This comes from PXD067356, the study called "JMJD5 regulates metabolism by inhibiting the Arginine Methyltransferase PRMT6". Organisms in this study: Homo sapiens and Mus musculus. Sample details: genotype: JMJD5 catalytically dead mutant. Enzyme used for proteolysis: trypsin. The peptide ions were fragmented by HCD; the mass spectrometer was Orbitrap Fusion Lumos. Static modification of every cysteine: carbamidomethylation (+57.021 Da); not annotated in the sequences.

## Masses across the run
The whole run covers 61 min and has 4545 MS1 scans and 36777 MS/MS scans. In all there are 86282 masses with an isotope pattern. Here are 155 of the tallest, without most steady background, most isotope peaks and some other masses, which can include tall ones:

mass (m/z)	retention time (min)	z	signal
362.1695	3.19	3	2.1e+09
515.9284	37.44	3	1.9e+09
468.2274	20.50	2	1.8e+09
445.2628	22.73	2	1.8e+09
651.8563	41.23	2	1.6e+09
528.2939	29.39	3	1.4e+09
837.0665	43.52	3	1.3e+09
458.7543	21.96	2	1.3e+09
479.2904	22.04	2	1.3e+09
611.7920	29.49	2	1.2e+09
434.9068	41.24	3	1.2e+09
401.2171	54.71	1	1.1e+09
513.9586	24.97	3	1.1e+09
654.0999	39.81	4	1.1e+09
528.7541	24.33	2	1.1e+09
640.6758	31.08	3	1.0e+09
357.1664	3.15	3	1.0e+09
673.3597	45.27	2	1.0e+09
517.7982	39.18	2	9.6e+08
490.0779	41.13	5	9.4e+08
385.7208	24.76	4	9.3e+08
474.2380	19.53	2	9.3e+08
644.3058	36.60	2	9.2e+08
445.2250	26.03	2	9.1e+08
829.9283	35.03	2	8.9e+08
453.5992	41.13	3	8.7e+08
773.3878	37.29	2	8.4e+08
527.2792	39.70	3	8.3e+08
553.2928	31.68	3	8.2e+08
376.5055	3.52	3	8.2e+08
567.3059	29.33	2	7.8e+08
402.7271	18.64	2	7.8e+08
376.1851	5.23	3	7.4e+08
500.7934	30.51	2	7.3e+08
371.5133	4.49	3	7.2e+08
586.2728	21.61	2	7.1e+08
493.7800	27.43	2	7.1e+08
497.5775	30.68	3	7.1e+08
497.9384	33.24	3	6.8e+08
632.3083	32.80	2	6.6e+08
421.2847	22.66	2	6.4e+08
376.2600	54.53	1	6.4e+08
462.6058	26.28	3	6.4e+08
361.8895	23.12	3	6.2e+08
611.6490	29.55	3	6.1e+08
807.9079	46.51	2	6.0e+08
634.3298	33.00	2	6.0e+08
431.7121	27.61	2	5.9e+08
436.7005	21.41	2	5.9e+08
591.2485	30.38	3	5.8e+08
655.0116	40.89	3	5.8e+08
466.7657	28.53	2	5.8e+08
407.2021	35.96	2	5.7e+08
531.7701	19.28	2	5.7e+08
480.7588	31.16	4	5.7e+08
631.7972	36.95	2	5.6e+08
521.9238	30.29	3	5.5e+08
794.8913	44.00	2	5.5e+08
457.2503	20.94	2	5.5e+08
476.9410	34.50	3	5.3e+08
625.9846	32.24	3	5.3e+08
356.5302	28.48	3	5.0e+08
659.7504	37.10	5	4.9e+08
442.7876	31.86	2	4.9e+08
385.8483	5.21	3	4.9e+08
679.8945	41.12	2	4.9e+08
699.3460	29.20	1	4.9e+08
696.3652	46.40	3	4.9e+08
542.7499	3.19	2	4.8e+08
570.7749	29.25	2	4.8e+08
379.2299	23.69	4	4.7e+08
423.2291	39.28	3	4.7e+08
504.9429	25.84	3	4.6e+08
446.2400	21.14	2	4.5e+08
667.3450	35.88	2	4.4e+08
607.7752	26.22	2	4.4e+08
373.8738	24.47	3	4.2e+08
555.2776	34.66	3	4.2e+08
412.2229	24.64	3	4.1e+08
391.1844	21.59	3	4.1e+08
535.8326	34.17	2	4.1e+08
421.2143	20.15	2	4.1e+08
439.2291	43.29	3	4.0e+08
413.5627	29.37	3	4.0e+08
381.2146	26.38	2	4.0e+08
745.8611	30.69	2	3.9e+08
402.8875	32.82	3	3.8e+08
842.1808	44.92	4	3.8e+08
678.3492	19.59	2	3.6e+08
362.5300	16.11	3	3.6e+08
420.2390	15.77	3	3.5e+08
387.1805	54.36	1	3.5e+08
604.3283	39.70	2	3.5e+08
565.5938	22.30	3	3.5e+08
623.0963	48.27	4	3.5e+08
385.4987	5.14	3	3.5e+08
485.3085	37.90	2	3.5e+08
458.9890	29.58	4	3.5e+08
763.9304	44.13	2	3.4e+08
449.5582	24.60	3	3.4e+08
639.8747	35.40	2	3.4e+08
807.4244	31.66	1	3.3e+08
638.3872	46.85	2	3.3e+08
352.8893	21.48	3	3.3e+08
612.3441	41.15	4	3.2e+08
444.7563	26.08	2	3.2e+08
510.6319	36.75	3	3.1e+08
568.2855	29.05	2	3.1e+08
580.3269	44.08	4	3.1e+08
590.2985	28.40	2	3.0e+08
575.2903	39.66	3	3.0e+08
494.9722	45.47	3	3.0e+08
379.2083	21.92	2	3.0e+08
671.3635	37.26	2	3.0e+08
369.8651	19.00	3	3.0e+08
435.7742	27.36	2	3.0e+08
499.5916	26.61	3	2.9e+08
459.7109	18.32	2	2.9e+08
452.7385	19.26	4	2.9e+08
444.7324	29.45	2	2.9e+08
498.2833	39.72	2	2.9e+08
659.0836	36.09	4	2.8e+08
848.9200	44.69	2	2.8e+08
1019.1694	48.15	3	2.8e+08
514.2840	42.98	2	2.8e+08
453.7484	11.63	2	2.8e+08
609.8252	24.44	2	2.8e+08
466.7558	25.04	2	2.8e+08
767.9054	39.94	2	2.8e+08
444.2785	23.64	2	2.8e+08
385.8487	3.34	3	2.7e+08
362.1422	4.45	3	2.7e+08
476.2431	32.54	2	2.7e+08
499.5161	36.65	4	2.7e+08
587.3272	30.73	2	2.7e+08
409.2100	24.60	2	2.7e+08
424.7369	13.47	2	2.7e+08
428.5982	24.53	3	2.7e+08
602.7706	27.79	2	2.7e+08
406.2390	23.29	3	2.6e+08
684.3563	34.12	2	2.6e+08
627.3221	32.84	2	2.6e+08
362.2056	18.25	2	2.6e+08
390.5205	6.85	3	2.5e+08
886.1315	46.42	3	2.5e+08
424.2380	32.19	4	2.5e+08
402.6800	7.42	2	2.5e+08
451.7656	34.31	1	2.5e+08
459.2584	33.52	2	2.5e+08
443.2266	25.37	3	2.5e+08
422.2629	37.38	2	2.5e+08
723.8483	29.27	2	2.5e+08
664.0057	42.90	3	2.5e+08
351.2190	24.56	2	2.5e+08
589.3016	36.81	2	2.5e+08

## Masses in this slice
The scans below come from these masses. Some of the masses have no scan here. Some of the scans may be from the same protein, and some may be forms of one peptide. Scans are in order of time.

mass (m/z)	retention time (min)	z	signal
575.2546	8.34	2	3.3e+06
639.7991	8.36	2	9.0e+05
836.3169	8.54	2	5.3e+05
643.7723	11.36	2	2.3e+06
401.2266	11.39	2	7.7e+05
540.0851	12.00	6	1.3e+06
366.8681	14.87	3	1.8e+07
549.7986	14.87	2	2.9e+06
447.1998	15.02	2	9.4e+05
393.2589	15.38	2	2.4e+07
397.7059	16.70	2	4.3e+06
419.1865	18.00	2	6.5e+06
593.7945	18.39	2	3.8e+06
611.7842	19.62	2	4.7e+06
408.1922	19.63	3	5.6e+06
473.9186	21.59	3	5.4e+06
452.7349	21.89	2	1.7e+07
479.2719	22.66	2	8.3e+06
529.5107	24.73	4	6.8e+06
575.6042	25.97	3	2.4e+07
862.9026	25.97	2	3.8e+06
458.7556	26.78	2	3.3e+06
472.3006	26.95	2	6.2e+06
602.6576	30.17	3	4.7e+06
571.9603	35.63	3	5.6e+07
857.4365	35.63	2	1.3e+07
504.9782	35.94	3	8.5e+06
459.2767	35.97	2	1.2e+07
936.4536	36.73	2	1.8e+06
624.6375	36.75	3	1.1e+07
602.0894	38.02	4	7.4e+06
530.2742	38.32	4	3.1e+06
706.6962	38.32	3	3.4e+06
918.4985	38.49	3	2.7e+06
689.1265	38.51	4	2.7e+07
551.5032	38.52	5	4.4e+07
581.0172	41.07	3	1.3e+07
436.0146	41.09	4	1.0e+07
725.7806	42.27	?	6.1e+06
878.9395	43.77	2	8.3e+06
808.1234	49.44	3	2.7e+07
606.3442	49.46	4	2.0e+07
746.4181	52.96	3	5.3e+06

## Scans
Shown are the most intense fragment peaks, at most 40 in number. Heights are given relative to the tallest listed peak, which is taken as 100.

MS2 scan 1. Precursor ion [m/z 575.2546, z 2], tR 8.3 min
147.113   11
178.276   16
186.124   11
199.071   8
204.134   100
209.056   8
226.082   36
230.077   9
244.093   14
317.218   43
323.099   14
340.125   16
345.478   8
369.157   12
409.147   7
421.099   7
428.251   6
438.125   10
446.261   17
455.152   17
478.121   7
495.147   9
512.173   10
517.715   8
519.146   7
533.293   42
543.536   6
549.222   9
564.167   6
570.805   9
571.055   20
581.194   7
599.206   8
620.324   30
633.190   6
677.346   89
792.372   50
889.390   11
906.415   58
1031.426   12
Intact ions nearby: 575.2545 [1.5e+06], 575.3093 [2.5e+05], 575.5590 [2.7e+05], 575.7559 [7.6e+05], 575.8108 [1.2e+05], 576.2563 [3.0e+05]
Top candidate: ENNDGSSEIGK
ID confidence: almost certain
Close rivals: -
Source protein: Claspin (CLSPN, Q9HAW4)
Assigned peaks: 147.113 is y1, 204.134 is y2, 317.218 is y3, 446.261 is y4, 533.293 is y5, 620.324 is y6, 677.346 is y7, 792.372 is y8, 906.415 is y9, 244.093 is b2, 186.124 is y2-H2O, 428.251 is y4-H2O, 889.390 is y9-NH3, 226.082 is b2-H2O, 340.125 is b3-H2O, 455.152 is b4-H2O, 512.173 is b5-H2O, 599.206 is b6-H2O, 230.077 is int. ND

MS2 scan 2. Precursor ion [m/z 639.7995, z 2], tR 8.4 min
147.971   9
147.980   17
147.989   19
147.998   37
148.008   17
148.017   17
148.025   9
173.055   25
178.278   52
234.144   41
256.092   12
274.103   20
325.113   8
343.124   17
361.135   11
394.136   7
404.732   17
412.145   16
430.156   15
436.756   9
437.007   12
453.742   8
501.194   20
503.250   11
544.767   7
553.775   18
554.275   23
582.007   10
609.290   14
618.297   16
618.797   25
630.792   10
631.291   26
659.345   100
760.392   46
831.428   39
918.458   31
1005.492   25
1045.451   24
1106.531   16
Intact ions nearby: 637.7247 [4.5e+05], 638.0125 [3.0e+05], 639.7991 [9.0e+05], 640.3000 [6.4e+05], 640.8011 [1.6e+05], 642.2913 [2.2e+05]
Top candidate: (carb)-ETSSATPGRDSK
ID confidence: highly likely
Close rivals: -
Source protein: AF4/FMR2 family member 4 (AFF4, Q9UHB7)
Assigned peaks: 234.144 is y2, 659.345 is y6, 760.392 is y7, 831.428 is y8, 918.458 is y9, 1005.492 is y10, 503.250 is y10++, 1106.531 is y11, 553.775 is y11++, 173.055 is b1, 274.103 is b2, 361.135 is b3, 1045.451 is b10, 544.767 is y11-H2O++, 256.092 is b2-H2O, 343.124 is b3-H2O, 430.156 is b4-H2O, 501.194 is b5-H2O, 630.792 is precursor-H2O++, 554.275 is y11++ isotope

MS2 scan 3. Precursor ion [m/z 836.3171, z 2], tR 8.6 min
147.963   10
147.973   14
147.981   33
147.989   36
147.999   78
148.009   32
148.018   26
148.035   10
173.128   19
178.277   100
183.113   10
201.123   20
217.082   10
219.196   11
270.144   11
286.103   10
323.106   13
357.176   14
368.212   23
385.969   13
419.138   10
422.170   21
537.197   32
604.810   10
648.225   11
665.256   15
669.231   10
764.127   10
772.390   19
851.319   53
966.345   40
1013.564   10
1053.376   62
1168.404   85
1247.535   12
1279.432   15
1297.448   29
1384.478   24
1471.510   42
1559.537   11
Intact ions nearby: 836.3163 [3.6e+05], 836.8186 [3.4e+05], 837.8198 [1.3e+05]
Top candidate: LSSSEDSDGEQDCDK
ID confidence: almost certain
Close rivals: -
Source protein: AF4/FMR2 family member 4 (AFF4, Q9UHB7)
Assigned peaks: 422.170 is y3, 537.197 is y4, 665.256 is y5, 851.319 is y7, 966.345 is y8, 1053.376 is y9, 1168.404 is y10, 1297.448 is y11, 1384.478 is y12, 1471.510 is y13, 201.123 is b2, 648.225 is y5-NH3, 1279.432 is y11-H2O, 183.113 is b2-H2O, 270.144 is b3-H2O, 357.176 is b4-H2O, 173.128 is a2, 217.082 is int. SE, 419.138 is int. SSED

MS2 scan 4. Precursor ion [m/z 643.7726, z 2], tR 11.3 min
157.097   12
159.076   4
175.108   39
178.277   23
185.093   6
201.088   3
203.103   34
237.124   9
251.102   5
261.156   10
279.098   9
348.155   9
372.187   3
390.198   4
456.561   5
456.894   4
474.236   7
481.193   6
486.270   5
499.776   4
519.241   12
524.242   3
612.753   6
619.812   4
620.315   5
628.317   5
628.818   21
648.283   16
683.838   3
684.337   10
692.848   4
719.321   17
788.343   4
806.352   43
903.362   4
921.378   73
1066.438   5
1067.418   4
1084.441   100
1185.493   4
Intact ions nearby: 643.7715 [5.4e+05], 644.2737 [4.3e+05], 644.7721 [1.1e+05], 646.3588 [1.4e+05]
Top candidate: TTYDSAEEENK
ID confidence: almost certain
Close rivals: -
Source protein: Claspin (CLSPN, Q9HAW4)
Assigned peaks: 261.156 is y2, 390.198 is y3, 519.241 is y4, 648.283 is y5, 719.321 is y6, 806.352 is y7, 921.378 is y8, 1084.441 is y9, 1185.493 is y10, 203.103 is b2, 481.193 is b4, 372.187 is y3-H2O, 788.343 is y7-H2O, 903.362 is y8-H2O, 1066.438 is y9-H2O, 1067.418 is y9-NH3, 185.093 is b2-H2O, 348.155 is b3-H2O, 175.108 is a2, 159.076 is int. SA, 201.088 is int. AE, 251.102 is int. YD-CO, 279.098 is int. YD

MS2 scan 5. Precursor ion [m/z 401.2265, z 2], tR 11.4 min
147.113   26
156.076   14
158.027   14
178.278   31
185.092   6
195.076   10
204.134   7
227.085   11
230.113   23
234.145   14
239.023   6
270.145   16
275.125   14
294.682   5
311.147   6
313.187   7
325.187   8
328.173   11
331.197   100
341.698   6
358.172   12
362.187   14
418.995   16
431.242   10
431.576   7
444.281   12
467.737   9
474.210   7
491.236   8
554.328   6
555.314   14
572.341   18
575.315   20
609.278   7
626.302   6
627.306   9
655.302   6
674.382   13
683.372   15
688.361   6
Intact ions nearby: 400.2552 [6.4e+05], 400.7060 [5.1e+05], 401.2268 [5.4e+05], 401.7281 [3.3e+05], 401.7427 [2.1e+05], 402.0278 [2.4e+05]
Top candidate: TQQIPSK
ID confidence: almost certain
Close rivals: -
Source protein: Centrosomal protein of 295 kDa (CEP295, Q9C0D2)
Assigned peaks: 147.113 is y1, 234.145 is y2, 331.197 is y3, 444.281 is y4, 572.341 is y5, 230.113 is b2, 358.172 is b3, 313.187 is y3-H2O, 554.328 is y5-H2O, 555.314 is y5-NH3, 683.372 is y6-NH3, 341.698 is y6-H2O++, 185.092 is int. PS

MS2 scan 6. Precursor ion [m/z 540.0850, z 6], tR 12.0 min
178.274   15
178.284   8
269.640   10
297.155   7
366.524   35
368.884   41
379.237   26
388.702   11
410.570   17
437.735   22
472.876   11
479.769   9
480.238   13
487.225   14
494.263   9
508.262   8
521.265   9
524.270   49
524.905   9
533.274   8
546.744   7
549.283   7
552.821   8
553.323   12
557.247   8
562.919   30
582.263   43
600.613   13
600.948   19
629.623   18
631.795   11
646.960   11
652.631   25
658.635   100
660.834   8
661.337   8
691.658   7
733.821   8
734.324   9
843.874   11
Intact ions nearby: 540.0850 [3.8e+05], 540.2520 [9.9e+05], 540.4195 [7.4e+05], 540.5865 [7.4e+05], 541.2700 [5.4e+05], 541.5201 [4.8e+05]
Top candidate: SRSSS(ph)PGKPQAVSSLNSSHSRSHGNDHHSK
ID confidence: about even
Close rivals: SRSS(ph)SPGKPQAVSSLNSSHSRSHGNDHHSK, less likely; SRS(ph)SSPGKPQAVSSLNSSHSRSHGNDHHSK, less likely; S(ph)RSSSPGKPQAVSSLNSSHSRSHGNDHHSK, less likely
Positional isomers that this scan does not fully resolve.
Source protein: AF4/FMR2 family member 4 (AFF4, Q9UHB7)
Assigned peaks under the best match: 508.262 is y4, 524.905 is y14+++, 843.874 is y15++, 562.919 is y15+++, 600.613 is y16+++, 629.623 is y17+++, 658.635 is y18+++, 691.658 is y19+++, 546.744 is b10++, 582.263 is b11++, 631.795 is b12++, 487.225 is b5-H3PO4, 533.274 is b11-H3PO4++, 297.155 is int. PQA, 600.948 is y16+++ isotope

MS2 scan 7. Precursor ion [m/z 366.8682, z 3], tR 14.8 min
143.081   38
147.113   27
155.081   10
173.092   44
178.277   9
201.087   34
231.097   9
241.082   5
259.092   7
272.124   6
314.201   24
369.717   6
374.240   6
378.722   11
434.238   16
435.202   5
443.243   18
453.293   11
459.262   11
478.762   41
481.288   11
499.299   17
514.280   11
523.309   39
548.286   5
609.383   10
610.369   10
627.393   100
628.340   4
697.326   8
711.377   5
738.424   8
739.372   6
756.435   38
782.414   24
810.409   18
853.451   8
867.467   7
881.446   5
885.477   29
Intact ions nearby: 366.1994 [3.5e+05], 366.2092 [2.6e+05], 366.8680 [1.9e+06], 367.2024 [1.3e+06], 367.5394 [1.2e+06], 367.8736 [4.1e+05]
Top candidate: AAAEEPRGGLK
ID confidence: almost certain
Close rivals: -
Source protein: AF4/FMR2 family member 4 (AFF4, Q9UHB7)
Assigned peaks: 147.113 is y1, 374.240 is y4, 627.393 is y6, 314.201 is y6++, 756.435 is y7, 378.722 is y7++, 885.477 is y8, 443.243 is y8++, 478.762 is y9++, 514.280 is y10++, 143.081 is b2, 610.369 is y6-NH3, 738.424 is y7-H2O, 369.717 is y7-H2O++, 867.467 is y8-H2O, 434.238 is y8-H2O++, 173.092 is int. AE-CO, 201.087 is int. AE, 231.097 is int. EE-CO, 241.082 is int. EE-H2O, 259.092 is int. EE, 272.124 is int. AAE, 481.288 is int. PRGGL

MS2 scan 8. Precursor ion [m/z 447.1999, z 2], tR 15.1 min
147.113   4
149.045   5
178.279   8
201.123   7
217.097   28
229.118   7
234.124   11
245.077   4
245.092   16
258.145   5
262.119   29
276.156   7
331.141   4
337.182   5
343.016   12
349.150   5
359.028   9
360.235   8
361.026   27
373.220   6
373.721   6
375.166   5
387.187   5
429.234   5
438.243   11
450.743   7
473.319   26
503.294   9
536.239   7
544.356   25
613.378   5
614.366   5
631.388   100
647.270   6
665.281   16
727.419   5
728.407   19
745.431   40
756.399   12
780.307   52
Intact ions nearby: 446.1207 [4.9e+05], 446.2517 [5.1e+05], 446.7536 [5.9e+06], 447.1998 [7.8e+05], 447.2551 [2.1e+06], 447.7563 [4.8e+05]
Top candidate: IDEMEEK
ID confidence: almost certain
Close rivals: -
Source protein: Sarcolemmal membrane-associated protein (SLMAP, Q14BN4)
Assigned peaks: 147.113 is y1, 276.156 is y2, 536.239 is y4, 665.281 is y5, 780.307 is y6, 229.118 is b2, 258.145 is y2-H2O, 387.187 is y3-H2O, 647.270 is y5-H2O, 201.123 is a2
Looks chimeric with: FNSAIRGK/2 at m/z 446.75, with 262.119 is b2, 349.150 is b3, 360.235 is y3, 473.319 is y4, 544.356 is y5, 631.388 is y6, 745.431 is y7

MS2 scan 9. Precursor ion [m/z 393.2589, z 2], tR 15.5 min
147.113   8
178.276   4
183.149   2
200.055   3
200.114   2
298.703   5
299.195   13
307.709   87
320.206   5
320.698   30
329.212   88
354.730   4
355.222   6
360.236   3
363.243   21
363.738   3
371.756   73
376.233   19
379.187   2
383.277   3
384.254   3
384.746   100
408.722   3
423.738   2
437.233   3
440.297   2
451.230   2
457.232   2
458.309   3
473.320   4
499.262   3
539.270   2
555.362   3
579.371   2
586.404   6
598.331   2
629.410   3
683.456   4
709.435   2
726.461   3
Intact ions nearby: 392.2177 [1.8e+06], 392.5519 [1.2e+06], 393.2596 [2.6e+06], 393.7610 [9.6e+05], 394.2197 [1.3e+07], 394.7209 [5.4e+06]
Top candidate: RIVGGKR
ID confidence: highly likely
Close rivals: -
Source protein: Complement factor I (CFI, P05156)
Assigned peaks: 360.236 is y3, 629.410 is y6, 384.254 is precursor-H2O++, 384.746 is precursor-NH3++

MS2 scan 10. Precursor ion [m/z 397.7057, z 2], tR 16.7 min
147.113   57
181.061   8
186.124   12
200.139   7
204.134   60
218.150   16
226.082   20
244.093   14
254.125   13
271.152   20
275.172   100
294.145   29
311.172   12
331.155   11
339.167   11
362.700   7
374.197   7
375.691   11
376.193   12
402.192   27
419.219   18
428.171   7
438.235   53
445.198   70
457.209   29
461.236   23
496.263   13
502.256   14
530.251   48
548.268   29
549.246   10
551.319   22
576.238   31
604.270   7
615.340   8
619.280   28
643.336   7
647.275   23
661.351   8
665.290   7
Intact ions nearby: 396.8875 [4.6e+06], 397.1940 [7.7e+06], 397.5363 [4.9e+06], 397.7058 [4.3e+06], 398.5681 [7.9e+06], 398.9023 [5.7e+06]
Top candidate: ENLYAGK
ID confidence: highly likely
Close rivals: -
Source protein: Claspin (CLSPN, Q9HAW4)
Assigned peaks: 147.113 is y1, 204.134 is y2, 275.172 is y3, 438.235 is y4, 551.319 is y5, 244.093 is b2, 186.124 is y2-H2O, 226.082 is b2-H2O, 339.167 is b3-H2O
Looks chimeric with: NRMQLSGEGAK/3 at m/z 397.54, with 218.150 is y2, 271.152 is b2, 402.192 is b3, 461.236 is y5, 530.251 is b4, 548.268 is y6, 643.336 is b5, 661.351 is y7

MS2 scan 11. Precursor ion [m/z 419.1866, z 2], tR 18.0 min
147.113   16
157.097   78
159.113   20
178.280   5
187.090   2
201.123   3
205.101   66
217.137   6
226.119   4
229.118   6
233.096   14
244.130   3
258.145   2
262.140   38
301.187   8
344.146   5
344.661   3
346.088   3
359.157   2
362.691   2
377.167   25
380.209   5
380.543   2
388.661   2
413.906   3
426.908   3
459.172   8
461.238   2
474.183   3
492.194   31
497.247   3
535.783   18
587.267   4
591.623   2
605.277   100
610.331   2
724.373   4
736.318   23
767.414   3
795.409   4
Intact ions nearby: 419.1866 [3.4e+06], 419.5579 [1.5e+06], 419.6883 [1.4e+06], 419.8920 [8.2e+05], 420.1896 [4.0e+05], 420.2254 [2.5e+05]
Top candidate: TMLDDDK
ID confidence: almost certain
Close rivals: -
Source protein: Claspin (CLSPN, Q9HAW4)
Assigned peaks: 147.113 is y1, 262.140 is y2, 377.167 is y3, 492.194 is y4, 605.277 is y5, 736.318 is y6, 233.096 is b2, 244.130 is y2-H2O, 359.157 is y3-H2O, 474.183 is y4-H2O, 587.267 is y5-H2O, 205.101 is a2, 201.123 is int. LD-CO, 229.118 is int. LD, 344.146 is int. LDD, 346.088 is int. DDD, 459.172 is int. LDDD

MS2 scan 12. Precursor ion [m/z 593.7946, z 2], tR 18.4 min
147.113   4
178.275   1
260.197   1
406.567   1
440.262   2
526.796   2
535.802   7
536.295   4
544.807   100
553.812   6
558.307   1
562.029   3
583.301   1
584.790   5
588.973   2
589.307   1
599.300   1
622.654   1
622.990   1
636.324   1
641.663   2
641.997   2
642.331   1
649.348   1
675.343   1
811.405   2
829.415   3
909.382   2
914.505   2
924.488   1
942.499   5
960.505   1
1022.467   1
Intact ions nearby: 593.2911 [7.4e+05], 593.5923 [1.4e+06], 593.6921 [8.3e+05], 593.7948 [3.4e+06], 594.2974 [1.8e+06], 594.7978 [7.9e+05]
Top candidate: RTIS(ph)QSSSLK
ID confidence: about even
Close rivals: RT(ph)ISQSSSLK, less likely
Positional isomers that this scan does not fully resolve.
Source protein: AF4/FMR2 family member 4 (AFF4, Q9UHB7), if the peptide is right
Assigned peaks under the best match: 147.113 is y1, 260.197 is y2, 649.348 is y6, 440.262 is b4-H3PO4, 829.415 is b8-H3PO4, 909.382 is b8-H2O, 942.499 is b9-H3PO4, 1022.467 is b9-H2O, 544.807 is precursor-H3PO4++, 584.790 is precursor-H2O++

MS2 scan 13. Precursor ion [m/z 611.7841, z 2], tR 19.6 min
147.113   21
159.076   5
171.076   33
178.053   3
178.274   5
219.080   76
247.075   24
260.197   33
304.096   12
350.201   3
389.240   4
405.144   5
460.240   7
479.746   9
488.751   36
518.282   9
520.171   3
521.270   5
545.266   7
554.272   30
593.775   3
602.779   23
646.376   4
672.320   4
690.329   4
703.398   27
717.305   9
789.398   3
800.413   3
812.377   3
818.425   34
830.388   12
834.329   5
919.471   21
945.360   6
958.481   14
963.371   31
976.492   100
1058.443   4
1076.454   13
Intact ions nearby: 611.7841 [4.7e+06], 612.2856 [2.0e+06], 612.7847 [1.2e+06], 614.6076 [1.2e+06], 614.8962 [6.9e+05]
Top candidate: DMGTDGKEELK
ID confidence: almost certain
Close rivals: -
Source protein: Claspin (CLSPN, Q9HAW4)
Assigned peaks: 147.113 is y1, 260.197 is y2, 389.240 is y3, 518.282 is y4, 646.376 is y5, 703.398 is y6, 818.425 is y7, 919.471 is y8, 460.240 is y8++, 976.492 is y9, 488.751 is y9++, 554.272 is y10++, 247.075 is b2, 304.096 is b3, 405.144 is b4, 520.171 is b5, 834.329 is b8, 963.371 is b9, 1076.454 is b10, 800.413 is y7-H2O, 958.481 is y9-H2O, 479.746 is y9-H2O++, 545.266 is y10-H2O++, 945.360 is b9-H2O, 1058.443 is b10-H2O, 219.080 is a2, 602.779 is precursor-H2O++, 159.076 is int. GT

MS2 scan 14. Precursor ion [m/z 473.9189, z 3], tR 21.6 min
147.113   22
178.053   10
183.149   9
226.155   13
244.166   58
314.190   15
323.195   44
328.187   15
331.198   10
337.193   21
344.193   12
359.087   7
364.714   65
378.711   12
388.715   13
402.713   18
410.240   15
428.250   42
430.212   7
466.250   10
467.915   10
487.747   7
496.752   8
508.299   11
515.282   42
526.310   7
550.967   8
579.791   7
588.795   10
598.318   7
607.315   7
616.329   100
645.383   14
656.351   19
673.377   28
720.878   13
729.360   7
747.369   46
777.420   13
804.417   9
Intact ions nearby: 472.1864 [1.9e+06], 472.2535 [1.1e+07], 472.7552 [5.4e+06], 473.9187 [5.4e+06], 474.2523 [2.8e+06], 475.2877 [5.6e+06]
Top candidate: KRGPSFMTSPSPK
ID confidence: almost certain
Close rivals: -
Source protein: Claspin (CLSPN, Q9HAW4)
Assigned peaks: 147.113 is y1, 244.166 is y2, 331.198 is y3, 428.250 is y4, 515.282 is y5, 616.329 is y6, 747.369 is y7, 526.310 is b5, 673.377 is b6, 337.193 is b6++, 804.417 is b7, 402.713 is b7++, 496.752 is b9++, 588.795 is b11++, 226.155 is y2-H2O, 410.240 is y4-H2O, 598.318 is y6-H2O, 729.360 is y7-H2O, 508.299 is b5-H2O, 656.351 is b6-NH3, 328.187 is b6-H2O++, 487.747 is b9-H2O++, 579.791 is b11-H2O++, 645.383 is a6, 467.915 is precursor-H2O+++

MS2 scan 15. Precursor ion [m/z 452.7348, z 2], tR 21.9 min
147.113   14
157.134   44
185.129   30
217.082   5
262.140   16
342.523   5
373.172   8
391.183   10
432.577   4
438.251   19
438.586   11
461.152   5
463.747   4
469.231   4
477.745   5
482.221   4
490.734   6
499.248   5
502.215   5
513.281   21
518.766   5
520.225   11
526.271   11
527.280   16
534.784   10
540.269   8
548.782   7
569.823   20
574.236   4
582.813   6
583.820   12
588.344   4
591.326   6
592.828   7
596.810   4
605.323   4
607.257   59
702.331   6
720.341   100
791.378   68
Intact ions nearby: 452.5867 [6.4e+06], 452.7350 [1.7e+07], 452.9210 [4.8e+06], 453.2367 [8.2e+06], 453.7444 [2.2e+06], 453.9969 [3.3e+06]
Top candidate: LALSEEDK
ID confidence: almost certain
Close rivals: -
Source protein: Fatty acyl-CoA reductase 1 (FAR1, Q8WVX9)
Assigned peaks: 147.113 is y1, 262.140 is y2, 391.183 is y3, 520.225 is y4, 607.257 is y5, 720.341 is y6, 791.378 is y7, 185.129 is b2, 373.172 is y3-H2O, 502.215 is y4-H2O, 702.331 is y6-H2O, 157.134 is a2, 217.082 is int. SE, 461.152 is int. SEED

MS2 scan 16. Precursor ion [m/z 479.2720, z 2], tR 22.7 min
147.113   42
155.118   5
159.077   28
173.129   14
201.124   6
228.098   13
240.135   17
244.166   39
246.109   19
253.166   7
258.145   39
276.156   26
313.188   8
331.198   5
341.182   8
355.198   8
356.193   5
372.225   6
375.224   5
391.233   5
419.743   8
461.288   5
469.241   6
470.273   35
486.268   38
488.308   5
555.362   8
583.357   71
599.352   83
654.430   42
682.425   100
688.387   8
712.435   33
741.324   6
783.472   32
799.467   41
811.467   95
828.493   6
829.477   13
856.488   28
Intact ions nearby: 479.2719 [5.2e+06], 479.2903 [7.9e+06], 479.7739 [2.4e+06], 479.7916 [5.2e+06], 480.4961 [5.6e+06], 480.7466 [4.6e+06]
Top candidate: TGSLLNQPK
ID confidence: almost certain
Close rivals: -
Source protein: Claspin (CLSPN, Q9HAW4)
Assigned peaks: 147.113 is y1, 244.166 is y2, 372.225 is y3, 486.268 is y4, 599.352 is y5, 712.435 is y6, 799.467 is y7, 856.488 is y8, 159.077 is b2, 246.109 is b3, 355.198 is y3-NH3, 469.241 is y4-NH3, 391.233 is y7-H2O++, 419.743 is y8-H2O++, 228.098 is b3-H2O, 341.182 is b4-H2O, 173.129 is int. SL-CO, 201.124 is int. SL, 240.135 is int. GSL-H2O, 258.145 is int. GSL, 356.193 is int. LNQ
Looks chimeric with: LRAELVEK/2 at m/z 479.29, with 276.156 is y2, 375.224 is y3, 470.273 is b4, 488.308 is y4, 583.357 is b5, 682.425 is b6, 688.387 is y6, 811.467 is b7

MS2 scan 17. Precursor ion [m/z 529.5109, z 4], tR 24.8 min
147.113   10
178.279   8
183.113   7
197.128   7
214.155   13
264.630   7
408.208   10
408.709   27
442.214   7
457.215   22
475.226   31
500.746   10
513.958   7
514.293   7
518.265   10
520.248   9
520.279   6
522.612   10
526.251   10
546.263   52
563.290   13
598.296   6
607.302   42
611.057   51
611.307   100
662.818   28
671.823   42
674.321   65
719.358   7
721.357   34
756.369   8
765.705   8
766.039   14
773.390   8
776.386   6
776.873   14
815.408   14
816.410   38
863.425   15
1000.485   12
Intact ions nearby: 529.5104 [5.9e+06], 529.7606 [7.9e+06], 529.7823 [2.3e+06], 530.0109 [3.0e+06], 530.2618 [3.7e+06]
Top candidate: (carb)-RTSSAQVEGGVHSLHSYEK
ID confidence: more likely than not
Close rivals: -
Source protein: Inosine-5'-monophosphate dehydrogenase 2 (IMPDH2, P12268), if the peptide is right
Assigned peaks: 147.113 is y1, 526.251 is y4, 776.386 is y6, 863.425 is y7, 1000.485 is y8, 500.746 is y8++, 607.302 is y11++, 671.823 is y12++, 721.357 is y13++, 475.226 is b4, 546.263 is b5, 674.321 is b6, 773.390 is b7, 598.296 is y11-H2O++, 662.818 is y12-H2O++, 776.873 is y14-NH3++, 457.215 is b4-H2O, 264.630 is b5-H2O++, 756.369 is b7-NH3, 518.265 is a5

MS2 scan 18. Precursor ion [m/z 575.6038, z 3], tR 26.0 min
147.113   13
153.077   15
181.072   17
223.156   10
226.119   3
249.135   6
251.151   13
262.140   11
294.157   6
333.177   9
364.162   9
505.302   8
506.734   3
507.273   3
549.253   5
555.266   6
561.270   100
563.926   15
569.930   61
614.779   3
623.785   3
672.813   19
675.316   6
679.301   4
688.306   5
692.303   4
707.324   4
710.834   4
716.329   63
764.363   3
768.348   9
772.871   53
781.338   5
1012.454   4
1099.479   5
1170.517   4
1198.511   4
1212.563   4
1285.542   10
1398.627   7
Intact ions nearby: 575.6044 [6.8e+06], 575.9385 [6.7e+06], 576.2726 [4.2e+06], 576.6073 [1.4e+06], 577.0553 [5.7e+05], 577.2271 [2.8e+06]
Top candidate: (carb)-HLSSQNRYFSEADK
ID confidence: highly likely
Close rivals: -
Source protein: Inosine-5'-monophosphate dehydrogenase 2 (IMPDH2, P12268)
Assigned peaks: 147.113 is y1, 262.140 is y2, 333.177 is y3, 549.253 is y5, 672.813 is y11++, 716.329 is y12++, 772.871 is y13++, 181.072 is b1, 294.157 is b2, 679.301 is y6-NH3, 707.324 is y12-H2O++, 764.363 is y13-NH3++, 1012.454 is b8-NH3, 506.734 is b8-NH3++, 623.785 is b10-NH3++, 688.306 is b11-NH3++, 781.338 is b13-NH3++, 153.077 is a1, 569.930 is precursor-NH3+++

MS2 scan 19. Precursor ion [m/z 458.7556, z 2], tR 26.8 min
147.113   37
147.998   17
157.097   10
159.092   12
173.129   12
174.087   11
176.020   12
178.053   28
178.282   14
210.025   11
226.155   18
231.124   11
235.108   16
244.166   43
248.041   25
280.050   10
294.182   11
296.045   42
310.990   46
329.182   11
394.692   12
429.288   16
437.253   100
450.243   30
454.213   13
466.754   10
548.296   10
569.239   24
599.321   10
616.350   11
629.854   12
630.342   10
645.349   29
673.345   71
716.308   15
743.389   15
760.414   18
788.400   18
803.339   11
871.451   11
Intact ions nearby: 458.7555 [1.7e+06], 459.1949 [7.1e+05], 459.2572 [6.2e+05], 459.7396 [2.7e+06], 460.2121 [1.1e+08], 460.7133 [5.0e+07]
Top candidate: (carb)-LLRSCPK
ID confidence: highly likely
Close rivals: -
Source protein: Fatty acyl-CoA reductase 1 (FAR1, Q8WVX9)
Assigned peaks: 147.113 is y1, 244.166 is y2, 760.414 is y6, 157.097 is b1, 673.345 is b5, 226.155 is y2-H2O, 743.389 is y6-NH3, 645.349 is a5, 450.243 is precursor-NH3++

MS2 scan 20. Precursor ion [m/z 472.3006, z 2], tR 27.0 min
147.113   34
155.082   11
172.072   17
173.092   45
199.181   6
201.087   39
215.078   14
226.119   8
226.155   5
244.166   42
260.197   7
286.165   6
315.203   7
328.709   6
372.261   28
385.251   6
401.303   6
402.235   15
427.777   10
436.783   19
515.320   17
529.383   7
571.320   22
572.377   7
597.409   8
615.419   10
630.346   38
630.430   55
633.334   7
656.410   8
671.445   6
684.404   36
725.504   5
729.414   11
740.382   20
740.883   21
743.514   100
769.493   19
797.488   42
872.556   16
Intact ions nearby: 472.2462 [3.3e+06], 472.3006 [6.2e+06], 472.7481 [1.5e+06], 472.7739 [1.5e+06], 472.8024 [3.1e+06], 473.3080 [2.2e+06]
Top candidate: AEITRLIK
ID confidence: almost certain
Close rivals: -
Source protein: Probable ATP-dependent RNA helicase DDX46 (DDX46, Q7L014)
Assigned peaks: 147.113 is y1, 260.197 is y2, 529.383 is y4, 630.430 is y5, 743.514 is y6, 372.261 is y6++, 872.556 is y7, 436.783 is y7++, 201.087 is b2, 571.320 is b5, 286.165 is b5++, 684.404 is b6, 797.488 is b7, 725.504 is y6-H2O, 427.777 is y7-H2O++, 173.092 is a2, 656.410 is a6, 769.493 is a7

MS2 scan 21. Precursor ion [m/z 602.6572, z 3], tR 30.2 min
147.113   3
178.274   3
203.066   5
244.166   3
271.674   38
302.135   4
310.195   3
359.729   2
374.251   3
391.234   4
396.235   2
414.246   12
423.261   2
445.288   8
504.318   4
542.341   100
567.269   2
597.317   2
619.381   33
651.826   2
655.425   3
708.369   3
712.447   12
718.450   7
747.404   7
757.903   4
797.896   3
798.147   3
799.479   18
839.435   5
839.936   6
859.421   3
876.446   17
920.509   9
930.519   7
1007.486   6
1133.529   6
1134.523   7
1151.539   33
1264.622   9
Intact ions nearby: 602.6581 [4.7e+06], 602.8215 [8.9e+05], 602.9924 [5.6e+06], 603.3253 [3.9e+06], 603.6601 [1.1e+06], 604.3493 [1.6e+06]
Top candidate: KYVLNEEMSGLPAARK
ID confidence: almost certain
Close rivals: -
Source protein: Fatty acyl-CoA reductase 1 (FAR1, Q8WVX9)
Assigned peaks: 147.113 is y1, 374.251 is y3, 445.288 is y4, 542.341 is y5, 271.674 is y5++, 655.425 is y6, 712.447 is y7, 799.479 is y8, 930.519 is y9, 651.826 is y12++, 708.369 is y13++, 757.903 is y14++, 839.435 is y15++, 391.234 is b3, 504.318 is b4, 747.404 is b6, 876.446 is b7, 1007.486 is b8, 1151.539 is b10, 1264.622 is b11, 859.421 is b7-NH3, 1133.529 is b10-H2O, 1134.523 is b10-NH3, 567.269 is b10-H2O++, 396.235 is int. PAAR, 839.936 is y15++ isotope

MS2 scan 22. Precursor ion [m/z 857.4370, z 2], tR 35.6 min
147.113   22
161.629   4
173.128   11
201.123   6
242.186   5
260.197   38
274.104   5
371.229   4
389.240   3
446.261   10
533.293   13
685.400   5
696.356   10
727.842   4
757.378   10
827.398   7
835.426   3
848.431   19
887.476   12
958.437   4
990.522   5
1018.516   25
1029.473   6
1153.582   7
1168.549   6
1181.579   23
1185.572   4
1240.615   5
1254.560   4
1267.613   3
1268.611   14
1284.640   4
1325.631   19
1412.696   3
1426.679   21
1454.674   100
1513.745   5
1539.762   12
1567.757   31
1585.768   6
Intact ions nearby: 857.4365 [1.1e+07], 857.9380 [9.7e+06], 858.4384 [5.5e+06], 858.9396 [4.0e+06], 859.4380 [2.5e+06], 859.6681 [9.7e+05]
Top candidate: SLTQVRAMMYSGELK
ID confidence: almost certain
Close rivals: -
Source protein: Inosine-5'-monophosphate dehydrogenase 2 (IMPDH2, P12268)
Assigned peaks: 147.113 is y1, 260.197 is y2, 389.240 is y3, 446.261 is y4, 533.293 is y5, 696.356 is y6, 827.398 is y7, 958.437 is y8, 1029.473 is y9, 1185.572 is y10, 1284.640 is y11, 1412.696 is y12, 1513.745 is y13, 757.378 is y13++, 201.123 is b2, 685.400 is b6, 887.476 is b8, 1018.516 is b9, 1181.579 is b10, 1268.611 is b11, 1325.631 is b12, 1454.674 is b13, 727.842 is b13++, 1567.757 is b14, 242.186 is y2-H2O, 371.229 is y3-H2O, 1168.549 is y10-NH3, 1267.613 is y11-NH3, 173.128 is a2, 990.522 is a9, 1153.582 is a10, 1240.615 is a11, 1426.679 is a13, 1539.762 is a14, 848.431 is precursor-H2O++, 274.104 is int. SGE

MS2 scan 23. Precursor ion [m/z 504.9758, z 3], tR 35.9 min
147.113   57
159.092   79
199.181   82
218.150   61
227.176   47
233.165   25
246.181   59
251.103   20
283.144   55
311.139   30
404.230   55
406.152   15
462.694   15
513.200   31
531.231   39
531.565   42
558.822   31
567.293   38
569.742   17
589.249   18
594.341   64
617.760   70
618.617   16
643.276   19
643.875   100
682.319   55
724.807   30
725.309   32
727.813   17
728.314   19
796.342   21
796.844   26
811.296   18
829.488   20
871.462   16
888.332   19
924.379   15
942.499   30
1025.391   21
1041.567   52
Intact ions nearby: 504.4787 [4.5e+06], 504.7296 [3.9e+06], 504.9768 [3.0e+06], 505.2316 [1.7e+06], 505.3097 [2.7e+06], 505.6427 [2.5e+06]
Top candidate: LLVATSVAARGLDVK
ID confidence: highly likely
Close rivals: -
Source protein: Probable ATP-dependent RNA helicase DDX46 (DDX46, Q7L014)
Assigned peaks: 147.113 is y1, 246.181 is y2, 829.488 is y8, 558.822 is y11++, 594.341 is y12++, 643.875 is y13++, 227.176 is b2, 199.181 is a2

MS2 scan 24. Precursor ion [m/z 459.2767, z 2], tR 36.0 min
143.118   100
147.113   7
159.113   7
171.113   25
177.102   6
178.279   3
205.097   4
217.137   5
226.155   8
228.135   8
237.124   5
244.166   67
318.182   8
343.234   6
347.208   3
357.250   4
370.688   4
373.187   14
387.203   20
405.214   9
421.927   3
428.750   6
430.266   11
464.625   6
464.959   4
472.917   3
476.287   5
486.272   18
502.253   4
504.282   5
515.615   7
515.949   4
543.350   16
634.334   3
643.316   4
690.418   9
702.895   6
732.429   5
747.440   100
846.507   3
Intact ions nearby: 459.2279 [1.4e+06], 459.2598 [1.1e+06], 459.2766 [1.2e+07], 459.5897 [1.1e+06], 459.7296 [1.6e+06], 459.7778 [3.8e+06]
Top candidate: AVGFLSVPK
ID confidence: almost certain
Close rivals: -
Source protein: Claspin (CLSPN, Q9HAW4)
Assigned peaks: 147.113 is y1, 244.166 is y2, 343.234 is y3, 430.266 is y4, 543.350 is y5, 690.418 is y6, 747.440 is y7, 846.507 is y8, 171.113 is b2, 228.135 is b3, 226.155 is y2-H2O, 143.118 is a2, 177.102 is int. GF-CO, 205.097 is int. GF, 318.182 is int. GFL, 405.214 is int. GFLS

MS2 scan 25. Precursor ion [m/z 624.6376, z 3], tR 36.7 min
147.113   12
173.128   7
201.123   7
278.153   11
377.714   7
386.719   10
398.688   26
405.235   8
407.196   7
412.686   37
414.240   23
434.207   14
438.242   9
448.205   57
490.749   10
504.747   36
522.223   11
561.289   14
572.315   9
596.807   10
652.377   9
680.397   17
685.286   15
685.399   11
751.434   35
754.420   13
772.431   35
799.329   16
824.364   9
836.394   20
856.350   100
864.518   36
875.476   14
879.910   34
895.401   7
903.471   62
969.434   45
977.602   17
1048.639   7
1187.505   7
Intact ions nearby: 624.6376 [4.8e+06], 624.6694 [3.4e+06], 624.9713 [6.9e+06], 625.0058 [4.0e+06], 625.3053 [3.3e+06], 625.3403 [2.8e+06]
Top candidate: LSSRIQSMLGNYDEMK
ID confidence: almost certain
Close rivals: -
Source protein: AF4/FMR2 family member 4 (AFF4, Q9UHB7)
Assigned peaks: 147.113 is y1, 278.153 is y2, 407.196 is y3, 522.223 is y4, 685.286 is y5, 799.329 is y6, 856.350 is y7, 969.434 is y8, 1187.505 is y10, 836.394 is y14++, 879.910 is y15++, 201.123 is b2, 685.399 is b6, 772.431 is b7, 386.719 is b7++, 903.471 is b8, 754.420 is b7-H2O, 377.714 is b7-H2O++, 173.128 is a2, 875.476 is a8

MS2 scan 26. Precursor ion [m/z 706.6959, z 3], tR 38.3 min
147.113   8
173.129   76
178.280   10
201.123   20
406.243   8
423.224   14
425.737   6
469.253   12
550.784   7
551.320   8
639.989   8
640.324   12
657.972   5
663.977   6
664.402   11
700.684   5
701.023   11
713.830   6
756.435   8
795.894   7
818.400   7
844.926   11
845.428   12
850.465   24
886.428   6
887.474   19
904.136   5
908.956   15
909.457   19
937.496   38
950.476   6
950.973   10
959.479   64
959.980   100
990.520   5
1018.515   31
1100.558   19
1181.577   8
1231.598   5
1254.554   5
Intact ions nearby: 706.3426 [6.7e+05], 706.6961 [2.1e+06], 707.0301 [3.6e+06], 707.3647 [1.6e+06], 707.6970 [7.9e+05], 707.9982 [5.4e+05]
Compared with scan 22, this peptide measures about 404.21 Da heavier. Shared peaks include that scan's b2, b8, b9, b10 and y1. Shifted by that mass: that scan's y2 to 664.402 (y5 here), y4 to 850.465 (y7 here), y5 to 937.496 (y8 here), y6 to 1100.558 (y9 here), y7 to 1231.598 (y10 here).
Top candidate: SLTQVRAMMYSGELKFEK
ID confidence: almost certain
Close rivals: -
Source protein: Inosine-5'-monophosphate dehydrogenase 2 (IMPDH2, P12268)
Assigned peaks: 147.113 is y1, 423.224 is y3, 551.320 is y4, 664.402 is y5, 850.465 is y7, 425.737 is y7++, 937.496 is y8, 469.253 is y8++, 1100.558 is y9, 550.784 is y9++, 1231.598 is y10, 844.926 is y14++, 908.956 is y15++, 959.479 is y16++, 639.989 is y16+++, 201.123 is b2, 756.435 is b7, 887.474 is b8, 1018.515 is b9, 1181.577 is b10, 950.476 is y16-H2O++, 950.973 is y16-NH3++, 173.129 is a2, 990.520 is a9, 700.684 is precursor-H2O+++, 701.023 is precursor-NH3+++, 640.324 is y16+++ isotope, 845.428 is y14++ isotope, 909.457 is y15++ isotope, 959.980 is y16++ isotope

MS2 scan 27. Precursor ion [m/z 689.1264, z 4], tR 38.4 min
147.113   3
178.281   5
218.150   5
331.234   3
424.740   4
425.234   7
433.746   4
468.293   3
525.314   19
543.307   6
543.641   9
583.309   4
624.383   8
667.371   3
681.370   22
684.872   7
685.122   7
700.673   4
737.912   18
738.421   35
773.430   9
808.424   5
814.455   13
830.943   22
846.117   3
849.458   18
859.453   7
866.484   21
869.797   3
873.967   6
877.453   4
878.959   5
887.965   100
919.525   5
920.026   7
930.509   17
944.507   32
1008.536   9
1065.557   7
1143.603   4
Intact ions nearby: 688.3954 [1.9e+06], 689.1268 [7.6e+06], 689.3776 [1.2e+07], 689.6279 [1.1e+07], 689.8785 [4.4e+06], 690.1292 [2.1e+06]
Top candidate: VSEYARRFGVPVIADGGIQNVGHIAK
ID confidence: almost certain
Close rivals: -
Source protein: Inosine-5'-monophosphate dehydrogenase 2 (IMPDH2, P12268)
Assigned peaks: 147.113 is y1, 218.150 is y2, 331.234 is y3, 468.293 is y4, 525.314 is y5, 624.383 is y6, 738.421 is y7, 866.484 is y8, 433.746 is y8++, 583.309 is b10++, 681.370 is b12++, 737.912 is b13++, 773.430 is b14++, 830.943 is b15++, 859.453 is b16++, 887.965 is b17++, 944.507 is b18++, 1008.536 is b19++, 1065.557 is b20++, 1143.603 is b22++, 808.424 is b23+++, 846.117 is b24+++, 869.797 is b25+++, 849.458 is y8-NH3, 425.234 is y8-NH3++, 878.959 is b17-H2O++, 684.872 is precursor-NH3++++, 685.122 is precursor-NH3++++ isotope

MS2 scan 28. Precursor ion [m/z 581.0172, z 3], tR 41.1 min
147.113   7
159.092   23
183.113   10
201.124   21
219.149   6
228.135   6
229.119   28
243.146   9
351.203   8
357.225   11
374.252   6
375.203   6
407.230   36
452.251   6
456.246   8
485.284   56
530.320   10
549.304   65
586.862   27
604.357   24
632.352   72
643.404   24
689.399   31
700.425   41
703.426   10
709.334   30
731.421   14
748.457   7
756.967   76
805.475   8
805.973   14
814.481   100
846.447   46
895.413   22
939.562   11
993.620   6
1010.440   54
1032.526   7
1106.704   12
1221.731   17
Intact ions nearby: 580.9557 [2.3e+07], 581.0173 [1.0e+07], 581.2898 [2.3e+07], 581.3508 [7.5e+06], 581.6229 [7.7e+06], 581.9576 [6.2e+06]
Top candidate: IDLNLLTRIPGKPYK
ID confidence: almost certain
Close rivals: -
Source protein: AF4/FMR2 family member 4 (AFF4, Q9UHB7)
Assigned peaks: 147.113 is y1, 407.230 is y3, 689.399 is y6, 530.320 is y9++, 586.862 is y10++, 643.404 is y11++, 700.425 is y12++, 756.967 is y13++, 814.481 is y14++, 229.119 is b2, 456.246 is b4, 939.562 is b8, 748.457 is y13-NH3++, 805.475 is y14-H2O++, 805.973 is y14-NH3++, 201.124 is a2, 228.135 is int. LN
Looks chimeric with: RSIQFVDWCPTGFK/3 at m/z 580.96, with 351.203 is y3, 357.225 is b3, 452.251 is y4, 485.284 is b4, 549.304 is y5, 632.352 is b5, 709.334 is y6, 731.421 is b6, 846.447 is b7, 895.413 is y7, 1010.440 is y8, 1032.526 is b8

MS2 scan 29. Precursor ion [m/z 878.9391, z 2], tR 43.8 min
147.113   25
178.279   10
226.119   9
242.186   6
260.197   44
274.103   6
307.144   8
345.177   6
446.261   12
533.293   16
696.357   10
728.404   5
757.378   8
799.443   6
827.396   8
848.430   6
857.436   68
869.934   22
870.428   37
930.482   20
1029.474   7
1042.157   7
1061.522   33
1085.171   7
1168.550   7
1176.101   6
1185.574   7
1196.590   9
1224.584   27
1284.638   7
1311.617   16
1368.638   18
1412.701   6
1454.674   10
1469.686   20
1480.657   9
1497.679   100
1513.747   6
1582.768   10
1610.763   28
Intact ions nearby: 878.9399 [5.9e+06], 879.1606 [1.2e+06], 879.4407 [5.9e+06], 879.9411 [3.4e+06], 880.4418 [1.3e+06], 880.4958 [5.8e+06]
Relative to scan 22, the neutral mass is about 43.00 Da heavier. Shared peaks include that scan's y6, y7, y9, y10, y11, y12, y13 and y13++. Shifted by that mass: scan 22's b6 to 728.404, b8 to 930.482, b9 to 1061.522, b10 to 1224.584, b11 to 1311.617.
Top candidate: (carb)-SLTQVRAMMYSGELK
ID confidence: highly likely
Close rivals: -
Source protein: Inosine-5'-monophosphate dehydrogenase 2 (IMPDH2, P12268)
Assigned peaks: 147.113 is y1, 260.197 is y2, 446.261 is y4, 533.293 is y5, 696.357 is y6, 827.396 is y7, 1029.474 is y9, 1185.574 is y10, 1284.638 is y11, 1412.701 is y12, 1513.747 is y13, 757.378 is y13++, 345.177 is b3, 728.404 is b6, 799.443 is b7, 930.482 is b8, 1061.522 is b9, 1224.584 is b10, 1311.617 is b11, 1368.638 is b12, 1497.679 is b13, 1610.763 is b14, 242.186 is y2-H2O, 1168.550 is y10-NH3, 226.119 is b2-H2O, 1480.657 is b13-NH3, 1196.590 is a10, 1469.686 is a13, 1582.768 is a14, 869.934 is precursor-H2O++, 870.428 is precursor-NH3++, 274.103 is int. SGE

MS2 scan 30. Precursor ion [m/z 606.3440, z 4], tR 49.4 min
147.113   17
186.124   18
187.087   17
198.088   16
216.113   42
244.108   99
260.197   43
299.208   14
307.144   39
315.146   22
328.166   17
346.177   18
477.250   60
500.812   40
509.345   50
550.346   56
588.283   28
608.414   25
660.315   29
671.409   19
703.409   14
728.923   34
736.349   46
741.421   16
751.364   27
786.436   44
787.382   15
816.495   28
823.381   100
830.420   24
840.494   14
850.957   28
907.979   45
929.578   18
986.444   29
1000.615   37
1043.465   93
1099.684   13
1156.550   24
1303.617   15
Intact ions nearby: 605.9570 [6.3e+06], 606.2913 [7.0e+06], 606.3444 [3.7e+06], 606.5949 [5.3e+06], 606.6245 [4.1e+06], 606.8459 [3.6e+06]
Top candidate: GKLPIVNEDDELVAIIARTDLK
ID confidence: almost certain
Close rivals: -
Source protein: Inosine-5'-monophosphate dehydrogenase 2 (IMPDH2, P12268)
Assigned peaks: 147.113 is y1, 260.197 is y2, 703.409 is y6, 816.495 is y7, 929.578 is y8, 1000.615 is y9, 500.812 is y9++, 1099.684 is y10, 550.346 is y10++, 671.409 is y12++, 728.923 is y13++, 786.436 is y14++, 850.957 is y15++, 907.979 is y16++, 186.124 is b2, 299.208 is b3, 509.345 is b5, 608.414 is b6

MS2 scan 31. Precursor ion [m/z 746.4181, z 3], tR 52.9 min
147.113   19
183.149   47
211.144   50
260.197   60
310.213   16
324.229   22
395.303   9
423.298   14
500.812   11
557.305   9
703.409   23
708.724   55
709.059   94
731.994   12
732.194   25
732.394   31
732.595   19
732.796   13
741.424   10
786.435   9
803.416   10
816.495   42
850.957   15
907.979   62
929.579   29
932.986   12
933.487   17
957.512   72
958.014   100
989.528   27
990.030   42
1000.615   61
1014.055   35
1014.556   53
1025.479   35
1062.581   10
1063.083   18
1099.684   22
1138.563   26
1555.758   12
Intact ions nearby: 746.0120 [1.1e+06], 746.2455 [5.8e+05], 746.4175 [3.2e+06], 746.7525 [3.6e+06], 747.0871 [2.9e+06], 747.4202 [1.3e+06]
Compared with scan 30, this peptide measures about 185.11 Da lighter. Shared peaks include scan 30's y7, y8, y9, y9++, y10, y14++, y15++ and y16++. Moved by the same mass: scan 30's b5 to 324.229 (b3 here), b6 to 423.298 (b4 here).
Top candidate: LPIVNEDDELVAIIARTDLK
ID confidence: almost certain
Close rivals: -
Source protein: Inosine-5'-monophosphate dehydrogenase 2 (IMPDH2, P12268)
Assigned peaks: 147.113 is y1, 260.197 is y2, 703.409 is y6, 816.495 is y7, 929.579 is y8, 1000.615 is y9, 500.812 is y9++, 1099.684 is y10, 786.435 is y14++, 850.957 is y15++, 907.979 is y16++, 957.512 is y17++, 1014.055 is y18++, 1062.581 is y19++, 708.724 is y19+++, 211.144 is b2, 324.229 is b3, 423.298 is b4, 1025.479 is b9, 1138.563 is b10, 989.528 is b18++, 183.149 is a2, 395.303 is a4, 310.213 is int. PIV, 709.059 is y19+++ isotope, 958.014 is y17++ isotope, 990.030 is b18++ isotope, 1014.556 is y18++ isotope, 1063.083 is y19++ isotope

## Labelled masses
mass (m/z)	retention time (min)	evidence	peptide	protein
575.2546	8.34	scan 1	ENNDGSSEIGK	CLSPN
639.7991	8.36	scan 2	(carb)-ETSSATPGRDSK	AFF4
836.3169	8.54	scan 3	LSSSEDSDGEQDCDK	AFF4
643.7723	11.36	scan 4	TTYDSAEEENK	CLSPN
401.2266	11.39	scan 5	TQQIPSK	CEP295
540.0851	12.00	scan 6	SRSSS(ph)PGKPQAVSSLNSSHSRSHGNDHHSK (site uncertain)	AFF4
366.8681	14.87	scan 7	AAAEEPRGGLK	AFF4
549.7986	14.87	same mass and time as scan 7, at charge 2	AAAEEPRGGLK	AFF4
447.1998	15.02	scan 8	IDEMEEK	SLMAP
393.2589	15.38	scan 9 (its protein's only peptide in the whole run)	RIVGGKR	CFI (rests on one peptide)
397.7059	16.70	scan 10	ENLYAGK	CLSPN
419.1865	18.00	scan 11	TMLDDDK	CLSPN
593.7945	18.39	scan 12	RTIS(ph)QSSSLK (uncertain)	AFF4, if the peptide is right
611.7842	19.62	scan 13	DMGTDGKEELK	CLSPN
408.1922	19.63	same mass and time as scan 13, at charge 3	DMGTDGKEELK	CLSPN
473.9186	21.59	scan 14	KRGPSFMTSPSPK	CLSPN
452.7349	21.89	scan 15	LALSEEDK	FAR1
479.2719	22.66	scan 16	TGSLLNQPK	CLSPN
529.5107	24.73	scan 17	(carb)-RTSSAQVEGGVHSLHSYEK (uncertain)	IMPDH2, if the peptide is right
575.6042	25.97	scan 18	(carb)-HLSSQNRYFSEADK	IMPDH2
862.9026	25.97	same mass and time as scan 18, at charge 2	(carb)-HLSSQNRYFSEADK	IMPDH2
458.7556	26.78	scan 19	(carb)-LLRSCPK	FAR1
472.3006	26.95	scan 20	AEITRLIK	DDX46
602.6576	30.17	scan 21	KYVLNEEMSGLPAARK	FAR1
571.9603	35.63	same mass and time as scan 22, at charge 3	SLTQVRAMMYSGELK	IMPDH2
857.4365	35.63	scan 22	SLTQVRAMMYSGELK	IMPDH2
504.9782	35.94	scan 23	LLVATSVAARGLDVK	DDX46
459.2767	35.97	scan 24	AVGFLSVPK	CLSPN
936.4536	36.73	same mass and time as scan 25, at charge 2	LSSRIQSMLGNYDEMK	AFF4
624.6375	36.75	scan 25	LSSRIQSMLGNYDEMK	AFF4
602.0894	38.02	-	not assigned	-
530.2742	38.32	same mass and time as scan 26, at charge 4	SLTQVRAMMYSGELKFEK	IMPDH2
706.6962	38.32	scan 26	SLTQVRAMMYSGELKFEK	IMPDH2
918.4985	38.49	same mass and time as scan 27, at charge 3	VSEYARRFGVPVIADGGIQNVGHIAK	IMPDH2
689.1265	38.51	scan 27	VSEYARRFGVPVIADGGIQNVGHIAK	IMPDH2
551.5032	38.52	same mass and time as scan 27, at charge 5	VSEYARRFGVPVIADGGIQNVGHIAK	IMPDH2
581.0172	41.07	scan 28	IDLNLLTRIPGKPYK	AFF4
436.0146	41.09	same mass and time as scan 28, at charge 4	IDLNLLTRIPGKPYK	AFF4
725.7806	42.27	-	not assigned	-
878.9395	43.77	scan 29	(carb)-SLTQVRAMMYSGELK	IMPDH2
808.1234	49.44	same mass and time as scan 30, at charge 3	GKLPIVNEDDELVAIIARTDLK	IMPDH2
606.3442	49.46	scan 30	GKLPIVNEDDELVAIIARTDLK	IMPDH2
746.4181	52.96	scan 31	LPIVNEDDELVAIIARTDLK	IMPDH2

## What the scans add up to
- Scans 1, 4, 10, 11, 13, 14, 16 and 24: 8 peptides of Claspin (CLSPN, Q9HAW4). These scans cover residues 79-96, 559-569, 698-717, 1105-1111, 1252-1260 and 1306-1318 of its 1339 residues.
- Scans 2, 3, 6, 7, 25 and 28: 6 peptides of AF4/FMR2 family member 4 (AFF4, Q9UHB7). These scans cover residues 48-63, 176-205, 386-400, 523-534, 573-583 and 718-732 of its 1163 residues. Scan 12 may belong here too.
- Scans 15, 19 and 21: 3 peptides of Fatty acyl-CoA reductase 1 (FAR1, Q8WVX9). These scans cover residues 30-36, 91-98 and 443-458 of its 515 residues.
- Scans 18, 22, 26, 27, 29, 30 and 31: 6 peptides of Inosine-5'-monophosphate dehydrogenase 2 (IMPDH2, P12268). These scans cover residues 207-228, 350-375, 423-436 and 475-492 of its 514 residues. Scan 17 may belong here too.
- Scans 20 and 23: 2 peptides of Probable ATP-dependent RNA helicase DDX46 (DDX46, Q7L014). These scans cover residues 672-686 and 1003-1010 of its 1031 residues.